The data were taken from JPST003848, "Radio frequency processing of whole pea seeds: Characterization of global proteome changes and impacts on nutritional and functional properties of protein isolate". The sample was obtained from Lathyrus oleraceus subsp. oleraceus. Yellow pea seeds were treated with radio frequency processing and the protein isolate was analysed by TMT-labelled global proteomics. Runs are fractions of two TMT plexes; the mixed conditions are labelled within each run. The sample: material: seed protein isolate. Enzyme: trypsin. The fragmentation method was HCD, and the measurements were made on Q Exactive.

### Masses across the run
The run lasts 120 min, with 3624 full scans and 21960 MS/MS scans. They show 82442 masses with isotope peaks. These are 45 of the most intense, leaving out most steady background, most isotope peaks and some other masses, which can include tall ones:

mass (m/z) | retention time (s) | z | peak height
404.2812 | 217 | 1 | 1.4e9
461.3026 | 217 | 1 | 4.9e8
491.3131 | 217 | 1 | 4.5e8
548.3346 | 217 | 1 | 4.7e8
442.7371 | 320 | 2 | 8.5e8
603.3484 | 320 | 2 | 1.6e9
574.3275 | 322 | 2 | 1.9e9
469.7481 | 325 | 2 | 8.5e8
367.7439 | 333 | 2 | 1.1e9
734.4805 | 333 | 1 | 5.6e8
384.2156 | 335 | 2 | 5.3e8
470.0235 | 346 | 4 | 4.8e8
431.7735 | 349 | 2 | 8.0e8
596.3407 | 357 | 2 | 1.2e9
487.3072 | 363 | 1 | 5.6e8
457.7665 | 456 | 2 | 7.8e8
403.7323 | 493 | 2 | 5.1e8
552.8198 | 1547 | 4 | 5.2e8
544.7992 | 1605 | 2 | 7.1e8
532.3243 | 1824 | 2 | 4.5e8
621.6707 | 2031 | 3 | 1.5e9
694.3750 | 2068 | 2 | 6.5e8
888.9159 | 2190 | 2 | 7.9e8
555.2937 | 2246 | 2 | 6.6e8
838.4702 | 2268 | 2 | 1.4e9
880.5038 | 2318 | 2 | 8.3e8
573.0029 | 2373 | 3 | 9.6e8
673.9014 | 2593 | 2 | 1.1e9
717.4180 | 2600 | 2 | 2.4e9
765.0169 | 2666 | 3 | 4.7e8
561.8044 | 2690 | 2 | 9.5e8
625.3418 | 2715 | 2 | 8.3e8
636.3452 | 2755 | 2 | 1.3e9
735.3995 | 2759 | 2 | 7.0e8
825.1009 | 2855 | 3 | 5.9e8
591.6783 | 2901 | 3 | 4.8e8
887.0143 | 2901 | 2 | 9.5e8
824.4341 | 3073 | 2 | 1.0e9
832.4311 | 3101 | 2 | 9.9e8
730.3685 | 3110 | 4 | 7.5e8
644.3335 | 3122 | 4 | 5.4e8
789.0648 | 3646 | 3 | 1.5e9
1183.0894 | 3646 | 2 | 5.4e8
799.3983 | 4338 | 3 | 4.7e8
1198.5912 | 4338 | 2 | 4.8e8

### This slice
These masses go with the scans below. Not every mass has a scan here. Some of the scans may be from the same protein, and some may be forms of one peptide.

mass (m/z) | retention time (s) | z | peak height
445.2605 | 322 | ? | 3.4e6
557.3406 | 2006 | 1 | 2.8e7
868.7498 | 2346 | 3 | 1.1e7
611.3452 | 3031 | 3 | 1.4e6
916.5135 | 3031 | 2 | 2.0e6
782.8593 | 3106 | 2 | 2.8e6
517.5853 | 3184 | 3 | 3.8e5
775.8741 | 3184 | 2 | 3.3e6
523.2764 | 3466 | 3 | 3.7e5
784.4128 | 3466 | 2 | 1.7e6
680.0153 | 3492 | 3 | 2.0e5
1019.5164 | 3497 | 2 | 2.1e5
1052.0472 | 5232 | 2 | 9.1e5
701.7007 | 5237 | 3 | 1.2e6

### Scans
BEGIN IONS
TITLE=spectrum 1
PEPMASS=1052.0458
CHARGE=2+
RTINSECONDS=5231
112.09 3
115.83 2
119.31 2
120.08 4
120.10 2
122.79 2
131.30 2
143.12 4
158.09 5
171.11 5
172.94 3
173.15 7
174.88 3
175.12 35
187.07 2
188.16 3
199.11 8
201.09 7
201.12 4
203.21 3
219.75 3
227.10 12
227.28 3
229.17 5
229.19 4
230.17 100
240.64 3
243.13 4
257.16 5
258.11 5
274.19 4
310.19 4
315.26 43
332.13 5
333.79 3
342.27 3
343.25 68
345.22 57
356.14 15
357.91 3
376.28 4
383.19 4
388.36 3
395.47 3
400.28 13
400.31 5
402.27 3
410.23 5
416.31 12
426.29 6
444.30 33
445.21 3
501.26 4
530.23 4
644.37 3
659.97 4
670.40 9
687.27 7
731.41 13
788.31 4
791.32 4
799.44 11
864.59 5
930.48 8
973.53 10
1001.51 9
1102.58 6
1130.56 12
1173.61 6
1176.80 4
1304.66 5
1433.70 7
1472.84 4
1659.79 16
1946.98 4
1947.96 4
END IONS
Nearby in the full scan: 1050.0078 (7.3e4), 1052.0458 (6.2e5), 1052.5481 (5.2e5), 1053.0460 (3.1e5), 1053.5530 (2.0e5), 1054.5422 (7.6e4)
Annotated peaks:
175.12 y1
274.19 y2
345.22 y3
644.37 y6
731.41 y7
973.53 y9
1102.58 y10
1173.61 y11
1304.66 y12
1433.70 y13
1659.79 y15
343.25 b1
444.30 b2
670.40 b4
799.44 b5
930.48 b6
1001.51 b7
1130.56 b8
158.09 y1-NH3
257.16 y2-NH3
426.29 b2-H2O
315.26 a1
416.31 a2
143.12 internal-AV-CO
171.11 internal-AV
187.07 internal-AD
199.11 internal-TP
201.09 internal-AE
201.12 internal-SL
227.10 internal-PE
243.13 internal-EI
258.11 internal-ADA
332.13 internal-EMA
356.14 internal-PEE
445.21 internal-MAEI
687.27 internal-PEEMAE
112.09 imm. R-NH3
230.17 cleaved tag
What it could be:
1. (+229.16)-LTPEEMAEIESLADAVR (very strong)
Protein: NADP-dependent oxidoreductase domain-containing protein (KIW84_035721, A0A9D5B148)

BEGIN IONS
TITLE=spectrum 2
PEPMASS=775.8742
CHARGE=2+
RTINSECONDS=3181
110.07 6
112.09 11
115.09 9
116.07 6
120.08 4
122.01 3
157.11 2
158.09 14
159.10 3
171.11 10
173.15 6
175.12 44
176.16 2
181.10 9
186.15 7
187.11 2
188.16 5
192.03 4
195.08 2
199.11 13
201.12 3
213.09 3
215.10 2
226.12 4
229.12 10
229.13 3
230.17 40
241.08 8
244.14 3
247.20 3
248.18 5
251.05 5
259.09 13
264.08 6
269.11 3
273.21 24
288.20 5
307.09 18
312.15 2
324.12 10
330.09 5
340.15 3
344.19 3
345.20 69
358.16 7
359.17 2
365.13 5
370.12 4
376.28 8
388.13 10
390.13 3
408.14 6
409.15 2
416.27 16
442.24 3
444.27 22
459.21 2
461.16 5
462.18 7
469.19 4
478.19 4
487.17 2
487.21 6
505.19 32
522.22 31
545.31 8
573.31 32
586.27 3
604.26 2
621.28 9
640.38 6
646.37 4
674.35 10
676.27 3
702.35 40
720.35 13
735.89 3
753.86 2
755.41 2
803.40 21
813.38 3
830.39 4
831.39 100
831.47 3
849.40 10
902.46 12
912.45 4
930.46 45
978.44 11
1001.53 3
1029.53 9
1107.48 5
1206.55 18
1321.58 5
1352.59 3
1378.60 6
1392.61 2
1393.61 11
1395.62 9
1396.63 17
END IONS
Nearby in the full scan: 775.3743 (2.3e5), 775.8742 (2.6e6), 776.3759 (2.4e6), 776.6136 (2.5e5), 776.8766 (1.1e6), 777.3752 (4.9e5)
Annotated peaks:
175.12 y1
324.12 y2
522.22 y4
621.28 y5
720.35 y6
849.40 y7
978.44 y8
1107.48 y9
1206.55 y10
345.20 b1
444.27 b2
573.31 b3
702.35 b4
831.39 b5
930.46 b6
1029.53 b7
157.11 y1-H2O
158.09 y1-NH3
307.09 y2-NH3
408.14 y3-NH3
505.19 y4-NH3
604.26 y5-NH3
813.38 b5-H2O
912.45 b6-H2O
416.27 a2
545.31 a3
674.35 a4
803.40 a5
902.46 a6
1001.53 a7
171.11 internal-PT-CO
181.10 internal-PT-H2O
199.11 internal-PT
201.12 internal-VE-CO
229.12 internal-VE
241.08 internal-EE-H2O
251.05 internal-TC[+45.9877]
259.09 internal-EE
340.15 internal-VEE-H2O
358.16 internal-VEE
370.12 internal-EEE-H2O
388.13 internal-EEE
112.09 imm. R-NH3
230.17 cleaved tag
What it could be:
1. [+229.1629]-DVEEEVVPTC[+45.9877]R (strong)
Protein: NADP-dependent oxidoreductase domain-containing protein (KIW84_035721, A0A9D5B148)

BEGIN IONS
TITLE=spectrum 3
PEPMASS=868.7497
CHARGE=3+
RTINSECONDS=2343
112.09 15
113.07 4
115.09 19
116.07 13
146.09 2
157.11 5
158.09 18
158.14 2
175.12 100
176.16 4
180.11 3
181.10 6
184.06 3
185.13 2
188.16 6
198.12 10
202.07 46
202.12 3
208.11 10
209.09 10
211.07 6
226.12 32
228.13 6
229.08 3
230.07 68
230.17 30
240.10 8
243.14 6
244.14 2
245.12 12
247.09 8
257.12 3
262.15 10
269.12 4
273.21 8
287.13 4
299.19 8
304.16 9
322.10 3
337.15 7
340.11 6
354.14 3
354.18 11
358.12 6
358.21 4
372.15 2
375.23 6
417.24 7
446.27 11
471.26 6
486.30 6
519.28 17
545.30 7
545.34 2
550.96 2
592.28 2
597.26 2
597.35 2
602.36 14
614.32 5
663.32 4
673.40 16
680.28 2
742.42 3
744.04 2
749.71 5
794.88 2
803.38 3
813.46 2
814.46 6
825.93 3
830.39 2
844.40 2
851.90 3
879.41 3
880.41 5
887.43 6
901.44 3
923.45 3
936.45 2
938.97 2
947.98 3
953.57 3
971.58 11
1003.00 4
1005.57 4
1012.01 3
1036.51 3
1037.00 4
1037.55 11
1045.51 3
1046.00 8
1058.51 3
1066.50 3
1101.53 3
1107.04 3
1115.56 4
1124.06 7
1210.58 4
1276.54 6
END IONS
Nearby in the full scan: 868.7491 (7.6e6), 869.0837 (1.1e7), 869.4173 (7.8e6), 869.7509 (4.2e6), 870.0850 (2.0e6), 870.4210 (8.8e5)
Annotated peaks: none
What it could be: no reliable match

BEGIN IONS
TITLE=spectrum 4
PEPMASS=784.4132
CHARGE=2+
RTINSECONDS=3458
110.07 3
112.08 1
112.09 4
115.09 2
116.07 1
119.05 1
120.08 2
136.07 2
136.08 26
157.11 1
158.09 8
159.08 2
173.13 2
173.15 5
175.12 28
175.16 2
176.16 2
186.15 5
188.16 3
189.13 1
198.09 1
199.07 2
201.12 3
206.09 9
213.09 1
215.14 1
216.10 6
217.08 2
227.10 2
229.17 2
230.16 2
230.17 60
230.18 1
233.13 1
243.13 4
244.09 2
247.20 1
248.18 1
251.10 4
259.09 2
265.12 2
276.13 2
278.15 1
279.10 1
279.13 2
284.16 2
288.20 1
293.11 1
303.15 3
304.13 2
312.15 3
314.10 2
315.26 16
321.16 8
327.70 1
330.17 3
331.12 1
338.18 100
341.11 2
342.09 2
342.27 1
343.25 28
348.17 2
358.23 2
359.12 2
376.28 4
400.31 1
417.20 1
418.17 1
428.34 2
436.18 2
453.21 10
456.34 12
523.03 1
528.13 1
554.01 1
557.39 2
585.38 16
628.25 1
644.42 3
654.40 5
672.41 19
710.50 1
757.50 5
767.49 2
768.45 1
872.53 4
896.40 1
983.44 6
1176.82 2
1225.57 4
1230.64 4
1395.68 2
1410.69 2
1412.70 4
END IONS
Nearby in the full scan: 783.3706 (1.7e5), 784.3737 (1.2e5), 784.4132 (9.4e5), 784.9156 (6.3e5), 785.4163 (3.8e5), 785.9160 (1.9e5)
Annotated peaks:
175.12 y1
338.18 y2
453.21 y3
896.40 y7
983.44 y8
1225.57 y10
343.25 b1
456.34 b2
585.38 b3
672.41 b4
872.53 b6
1230.64 b9
157.11 y1-H2O
158.09 y1-NH3
321.16 y2-NH3
436.18 y3-NH3
654.40 b4-H2O
767.49 b5-H2O
315.26 a1
428.34 a2
557.39 a3
644.42 a4
173.13 internal-SL-CO
198.09 internal-SQ-H2O
199.07 internal-ES-H2O
201.12 internal-SL
215.14 internal-LE-CO
216.10 internal-SQ
217.08 internal-ES
243.13 internal-LE
244.09 internal-QD
251.10 internal-DY-CO
279.10 internal-DY
312.15 internal-LES-H2O
330.17 internal-LES
331.12 internal-SQD
359.12 internal-QDD
417.20 internal-ESLS
112.09 imm. R-NH3
136.08 imm. Y
230.17 cleaved tag
What it could be:
1. (+229.16)-LLESLSQDDYR (very strong)
Protein: NADP-dependent oxidoreductase domain-containing protein (KIW84_035721, A0A9D5B148)

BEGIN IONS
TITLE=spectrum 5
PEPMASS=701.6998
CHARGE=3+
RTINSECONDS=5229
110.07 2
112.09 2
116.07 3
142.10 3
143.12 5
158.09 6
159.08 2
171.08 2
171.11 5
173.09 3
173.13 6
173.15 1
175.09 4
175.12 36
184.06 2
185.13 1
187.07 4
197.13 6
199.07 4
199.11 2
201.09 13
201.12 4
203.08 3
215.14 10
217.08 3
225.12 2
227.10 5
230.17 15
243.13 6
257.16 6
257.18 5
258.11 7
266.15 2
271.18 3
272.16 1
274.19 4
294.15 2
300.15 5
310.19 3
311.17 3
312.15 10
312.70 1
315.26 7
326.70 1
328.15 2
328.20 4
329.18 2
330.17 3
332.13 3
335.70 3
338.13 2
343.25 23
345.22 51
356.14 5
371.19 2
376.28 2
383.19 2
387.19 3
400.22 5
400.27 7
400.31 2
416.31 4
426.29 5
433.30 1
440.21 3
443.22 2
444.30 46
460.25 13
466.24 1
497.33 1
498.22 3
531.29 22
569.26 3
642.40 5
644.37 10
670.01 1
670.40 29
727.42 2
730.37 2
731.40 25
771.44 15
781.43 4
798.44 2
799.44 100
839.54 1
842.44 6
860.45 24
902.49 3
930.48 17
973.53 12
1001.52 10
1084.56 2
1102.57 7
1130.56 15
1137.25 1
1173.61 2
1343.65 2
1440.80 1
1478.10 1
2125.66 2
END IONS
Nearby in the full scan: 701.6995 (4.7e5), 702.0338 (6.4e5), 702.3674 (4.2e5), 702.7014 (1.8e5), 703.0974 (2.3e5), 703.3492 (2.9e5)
Same neutral mass as scan 1, in a different charge state and at about the same time. Recurring here: that scan's y1, y2, y3, y6, y7, y9, y10 and y11.
Annotated peaks:
175.12 y1
274.19 y2
345.22 y3
460.25 y4
531.29 y5
266.15 y5²⁺
644.37 y6
731.40 y7
860.45 y8
973.53 y9
1102.57 y10
1173.61 y11
343.25 b1
444.30 b2
670.40 b4
799.44 b5
930.48 b6
1001.52 b7
1130.56 b8
158.09 y1-NH3
257.16 y2-NH3
328.20 y3-NH3
443.22 y4-NH3
842.44 y8-H2O
1084.56 y10-H2O
426.29 b2-H2O
781.43 b5-H2O
315.26 a1
416.31 a2
642.40 a4
771.44 a5
902.49 a6
143.12 internal-AV-CO
159.08 internal-AD-CO
171.11 internal-AV
173.09 internal-AE-CO
173.13 internal-SL-CO
175.09 internal-MA-CO
185.13 internal-LA
187.07 internal-AD
199.07 internal-ES-H2O
199.11 internal-TP
201.09 internal-AE
201.12 internal-SL
203.08 internal-MA
215.14 internal-EI-CO
217.08 internal-ES
225.12 internal-EI-H2O
227.10 internal-PE
243.13 internal-EI
258.11 internal-ADA
272.16 internal-SLA
300.15 internal-LAD
312.15 internal-IES-H2O
328.15 internal-TPE
330.17 internal-IES
332.13 internal-EMA
338.13 internal-PEE-H2O
356.14 internal-PEE
371.19 internal-LADA
387.19 internal-SLAD
112.09 imm. R-NH3
230.17 cleaved tag
What it could be:
1. (+229.16)-LTPEEMAEIESLADAVR (very strong)
Protein: NADP-dependent oxidoreductase domain-containing protein (KIW84_035721, A0A9D5B148)

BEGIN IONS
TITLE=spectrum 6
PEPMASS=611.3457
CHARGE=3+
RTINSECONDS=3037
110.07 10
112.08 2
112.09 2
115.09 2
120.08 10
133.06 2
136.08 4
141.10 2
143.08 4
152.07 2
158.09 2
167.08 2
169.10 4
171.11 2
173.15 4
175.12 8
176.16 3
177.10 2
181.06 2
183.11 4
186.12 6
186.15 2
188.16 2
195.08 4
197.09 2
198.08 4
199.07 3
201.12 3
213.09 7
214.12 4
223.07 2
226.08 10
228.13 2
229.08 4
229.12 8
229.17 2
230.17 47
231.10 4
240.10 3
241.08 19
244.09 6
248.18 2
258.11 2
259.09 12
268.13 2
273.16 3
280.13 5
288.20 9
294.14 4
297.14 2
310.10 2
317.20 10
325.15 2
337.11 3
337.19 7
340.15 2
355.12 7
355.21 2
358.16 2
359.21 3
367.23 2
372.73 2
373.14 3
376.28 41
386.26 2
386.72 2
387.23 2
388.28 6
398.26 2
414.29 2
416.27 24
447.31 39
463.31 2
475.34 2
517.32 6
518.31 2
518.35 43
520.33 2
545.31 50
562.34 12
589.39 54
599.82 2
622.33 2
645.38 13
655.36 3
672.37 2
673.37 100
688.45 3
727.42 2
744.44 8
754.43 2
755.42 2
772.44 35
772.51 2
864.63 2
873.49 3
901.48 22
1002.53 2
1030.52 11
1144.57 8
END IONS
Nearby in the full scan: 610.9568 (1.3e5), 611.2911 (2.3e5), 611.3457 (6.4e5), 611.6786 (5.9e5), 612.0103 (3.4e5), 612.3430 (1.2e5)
Annotated peaks:
376.28 y1
447.31 y2
518.35 y3
589.39 y4
688.45 y5
317.20 b1
416.27 b2
545.31 b3
673.37 b4
772.44 b5
901.48 b6
1030.52 b7
1144.57 b8
398.26 b2-H2O
655.36 b4-H2O
754.43 b5-H2O
755.42 b5-NH3
388.28 a2
517.32 a3
645.38 a4
744.44 a5
873.49 a6
1002.53 a7
115.09 internal-AA-CO
143.08 internal-AA
171.11 internal-VA
186.12 internal-NV-CO
201.12 internal-VE-CO
214.12 internal-NV
226.08 internal-EN-H2O
228.13 internal-QV
229.12 internal-VE
231.10 internal-EE-CO
240.10 internal-EQ-H2O
241.08 internal-EE-H2O
244.09 internal-EN
258.11 internal-EQ
259.09 internal-EE
340.15 internal-VEE-H2O
355.12 internal-EEN-H2O
358.16 internal-VEE
373.14 internal-EEN
230.17 cleaved tag
What it could be:
1. (+229.16)-SVEQVEENVAAAK(+229.16) (very strong)
Protein: NADP-dependent oxidoreductase domain-containing protein (KIW84_072694, A0A9D4ZWC9)

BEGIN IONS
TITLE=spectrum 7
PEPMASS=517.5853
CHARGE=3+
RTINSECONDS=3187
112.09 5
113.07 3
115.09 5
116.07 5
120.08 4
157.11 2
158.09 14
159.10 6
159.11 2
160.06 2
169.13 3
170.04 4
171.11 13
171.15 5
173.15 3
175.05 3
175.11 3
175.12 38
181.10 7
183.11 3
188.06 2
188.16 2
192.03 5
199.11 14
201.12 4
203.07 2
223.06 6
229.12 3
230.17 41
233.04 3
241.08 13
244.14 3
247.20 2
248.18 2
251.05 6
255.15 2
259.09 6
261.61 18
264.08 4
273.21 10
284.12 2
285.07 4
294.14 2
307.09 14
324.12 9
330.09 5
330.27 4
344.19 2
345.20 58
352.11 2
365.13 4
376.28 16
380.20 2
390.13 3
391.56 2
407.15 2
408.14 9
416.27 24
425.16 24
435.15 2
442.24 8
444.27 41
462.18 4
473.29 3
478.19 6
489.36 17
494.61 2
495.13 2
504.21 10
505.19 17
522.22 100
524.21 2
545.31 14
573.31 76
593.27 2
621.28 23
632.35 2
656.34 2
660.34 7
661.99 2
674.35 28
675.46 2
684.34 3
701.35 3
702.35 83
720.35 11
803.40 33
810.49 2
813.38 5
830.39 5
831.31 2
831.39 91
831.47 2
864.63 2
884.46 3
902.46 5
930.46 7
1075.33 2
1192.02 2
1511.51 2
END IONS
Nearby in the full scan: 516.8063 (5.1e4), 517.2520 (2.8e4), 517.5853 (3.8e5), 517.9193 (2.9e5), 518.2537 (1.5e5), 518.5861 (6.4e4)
The same neutral mass as scan 2, in a different charge state and at about the same time. Recurring here: that scan's b4, b5, b6, y1, y2, y4, y5 and y6.
Annotated peaks:
175.12 y1
324.12 y2
425.16 y3
522.22 y4
261.61 y4²⁺
621.28 y5
720.35 y6
345.20 b1
444.27 b2
573.31 b3
702.35 b4
831.39 b5
930.46 b6
157.11 y1-H2O
158.09 y1-NH3
307.09 y2-NH3
407.15 y3-H2O
408.14 y3-NH3
504.21 y4-H2O
505.19 y4-NH3
684.34 b4-H2O
813.38 b5-H2O
416.27 a2
545.31 a3
674.35 a4
803.40 a5
902.46 a6
171.11 internal-PT-CO
181.10 internal-PT-H2O
199.11 internal-PT
201.12 internal-VE-CO
223.06 internal-TC[+45.9877]-CO
229.12 internal-VE
233.04 internal-TC[+45.9877]-H2O
241.08 internal-EE-H2O
251.05 internal-TC[+45.9877]
259.09 internal-EE
112.09 imm. R-NH3
230.17 cleaved tag
What it could be:
1. [+229.1629]-DVEEEVVPTC[+45.9877]R (strong)
Protein: NADP-dependent oxidoreductase domain-containing protein (KIW84_035721, A0A9D5B148)

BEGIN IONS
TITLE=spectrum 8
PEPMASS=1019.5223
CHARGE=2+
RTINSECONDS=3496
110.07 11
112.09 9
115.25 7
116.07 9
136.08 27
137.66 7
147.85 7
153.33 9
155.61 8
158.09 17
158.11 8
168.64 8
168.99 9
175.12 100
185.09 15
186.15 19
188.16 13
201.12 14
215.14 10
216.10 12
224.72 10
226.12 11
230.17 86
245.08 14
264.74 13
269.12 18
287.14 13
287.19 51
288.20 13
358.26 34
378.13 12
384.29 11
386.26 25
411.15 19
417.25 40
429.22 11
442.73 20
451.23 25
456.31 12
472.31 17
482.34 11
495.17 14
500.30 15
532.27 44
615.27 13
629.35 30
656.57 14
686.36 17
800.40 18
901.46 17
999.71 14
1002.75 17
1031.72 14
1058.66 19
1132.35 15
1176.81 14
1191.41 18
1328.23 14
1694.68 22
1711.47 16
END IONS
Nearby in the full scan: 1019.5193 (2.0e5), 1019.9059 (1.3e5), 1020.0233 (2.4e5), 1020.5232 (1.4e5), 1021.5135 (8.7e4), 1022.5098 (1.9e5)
Annotated peaks:
175.12 y1
417.25 y3
532.27 y4
287.19 b1
386.26 b2
500.30 b3
629.35 b4
686.36 b5
800.40 b6
901.46 b7
158.09 y1-NH3
287.14 y2-NH3
358.26 a2
472.31 a3
201.12 internal-LS
215.14 internal-TI
216.10 internal-NT
245.08 internal-ED
495.17 internal-SYED
112.09 imm. R-NH3
136.08 imm. Y
230.17 cleaved tag
What it could be:
1. (+229.16)-GVNEGNTILSYEDLER (very strong)
Protein: Beta-glucosidase (KIW84_054576, A0A9D5AIJ7)

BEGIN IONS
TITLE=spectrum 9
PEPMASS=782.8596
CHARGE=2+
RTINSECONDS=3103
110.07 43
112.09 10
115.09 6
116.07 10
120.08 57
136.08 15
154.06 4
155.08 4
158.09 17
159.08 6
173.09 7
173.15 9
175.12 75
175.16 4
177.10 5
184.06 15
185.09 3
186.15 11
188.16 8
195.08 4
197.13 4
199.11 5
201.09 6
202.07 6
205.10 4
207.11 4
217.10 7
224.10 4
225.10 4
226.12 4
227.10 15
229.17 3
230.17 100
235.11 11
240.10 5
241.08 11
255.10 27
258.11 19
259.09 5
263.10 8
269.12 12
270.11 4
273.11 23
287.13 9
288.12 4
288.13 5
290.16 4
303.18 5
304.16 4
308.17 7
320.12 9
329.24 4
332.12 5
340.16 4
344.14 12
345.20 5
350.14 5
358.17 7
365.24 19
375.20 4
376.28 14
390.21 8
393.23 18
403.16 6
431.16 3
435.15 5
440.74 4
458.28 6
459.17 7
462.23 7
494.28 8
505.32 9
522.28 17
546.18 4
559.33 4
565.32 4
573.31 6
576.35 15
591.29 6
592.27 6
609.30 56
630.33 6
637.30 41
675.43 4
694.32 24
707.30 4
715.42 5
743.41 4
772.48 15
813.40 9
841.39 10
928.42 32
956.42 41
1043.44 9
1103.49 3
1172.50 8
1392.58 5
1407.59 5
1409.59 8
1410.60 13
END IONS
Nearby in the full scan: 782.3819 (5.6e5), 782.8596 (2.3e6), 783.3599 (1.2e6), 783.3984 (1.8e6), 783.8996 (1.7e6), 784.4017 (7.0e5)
Annotated peaks:
175.12 y1
304.16 y2
375.20 y3
462.23 y4
609.30 y5
928.42 y8
1043.44 y9
393.23 b1
522.28 b2
637.30 b3
694.32 b4
841.39 b5
956.42 b6
1103.49 b7
158.09 y1-NH3
287.13 y2-NH3
358.17 y3-NH3
591.29 y5-H2O
592.27 y5-NH3
707.30 y6-NH3
365.24 a1
494.28 a2
813.40 a5
159.08 internal-SA
173.09 internal-AE-CO
177.10 internal-GF-CO
201.09 internal-AE
205.10 internal-GF
207.11 internal-FS-CO
217.10 internal-FS-H2O
235.11 internal-FS
263.10 internal-FD
270.11 internal-SAE-H2O
288.12 internal-SAE
320.12 internal-DGF
332.12 internal-DFS-H2O
350.14 internal-DFS
435.15 internal-DGFD
112.09 imm. R-NH3
120.08 imm. F
136.08 imm. Y
230.17 cleaved tag
What it could be:
1. (+229.16)-YEDGFDFSAER (very strong)
Protein: NADP-dependent oxidoreductase domain-containing protein (KIW84_072694, A0A9D4ZWC9)

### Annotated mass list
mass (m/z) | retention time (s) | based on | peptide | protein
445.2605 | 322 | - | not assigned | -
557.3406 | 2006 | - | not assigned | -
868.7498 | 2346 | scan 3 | not assigned | -
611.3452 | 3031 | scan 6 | (+229.16)-SVEQVEENVAAAK(+229.16) | NADP-dependent oxidoreductase domain-containing protein (A0A9D4ZWC9)
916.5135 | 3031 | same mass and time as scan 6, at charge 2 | (+229.16)-SVEQVEENVAAAK(+229.16) | NADP-dependent oxidoreductase domain-containing protein (A0A9D4ZWC9)
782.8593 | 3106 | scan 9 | (+229.16)-YEDGFDFSAER | NADP-dependent oxidoreductase domain-containing protein (A0A9D4ZWC9)
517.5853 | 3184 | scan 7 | [+229.1629]-DVEEEVVPTC[+45.9877]R | NADP-dependent oxidoreductase domain-containing protein (A0A9D5B148)
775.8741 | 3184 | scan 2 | [+229.1629]-DVEEEVVPTC[+45.9877]R | NADP-dependent oxidoreductase domain-containing protein (A0A9D5B148)
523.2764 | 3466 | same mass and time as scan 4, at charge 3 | (+229.16)-LLESLSQDDYR | NADP-dependent oxidoreductase domain-containing protein (A0A9D5B148)
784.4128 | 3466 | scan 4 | (+229.16)-LLESLSQDDYR | NADP-dependent oxidoreductase domain-containing protein (A0A9D5B148)
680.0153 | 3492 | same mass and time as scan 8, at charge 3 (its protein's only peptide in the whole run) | (+229.16)-GVNEGNTILSYEDLER | Beta-glucosidase (A0A9D5AIJ7) (rests on one peptide)
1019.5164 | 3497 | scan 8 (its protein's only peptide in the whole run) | (+229.16)-GVNEGNTILSYEDLER | Beta-glucosidase (A0A9D5AIJ7) (rests on one peptide)
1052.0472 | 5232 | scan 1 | (+229.16)-LTPEEMAEIESLADAVR | NADP-dependent oxidoreductase domain-containing protein (A0A9D5B148)
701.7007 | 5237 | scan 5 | (+229.16)-LTPEEMAEIESLADAVR | NADP-dependent oxidoreductase domain-containing protein (A0A9D5B148)

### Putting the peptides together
- Scans 1, 2, 4, 5 and 7: 3 peptides of NADP-dependent oxidoreductase domain-containing protein (KIW84_035721, A0A9D5B148). These scans cover residues 266-276, 299-309 and 379-395 of its 420 residues.
- Scans 6 and 9: 2 peptides of NADP-dependent oxidoreductase domain-containing protein (KIW84_072694, A0A9D4ZWC9). These scans cover residues 91-101 and 273-285 of its 317 residues.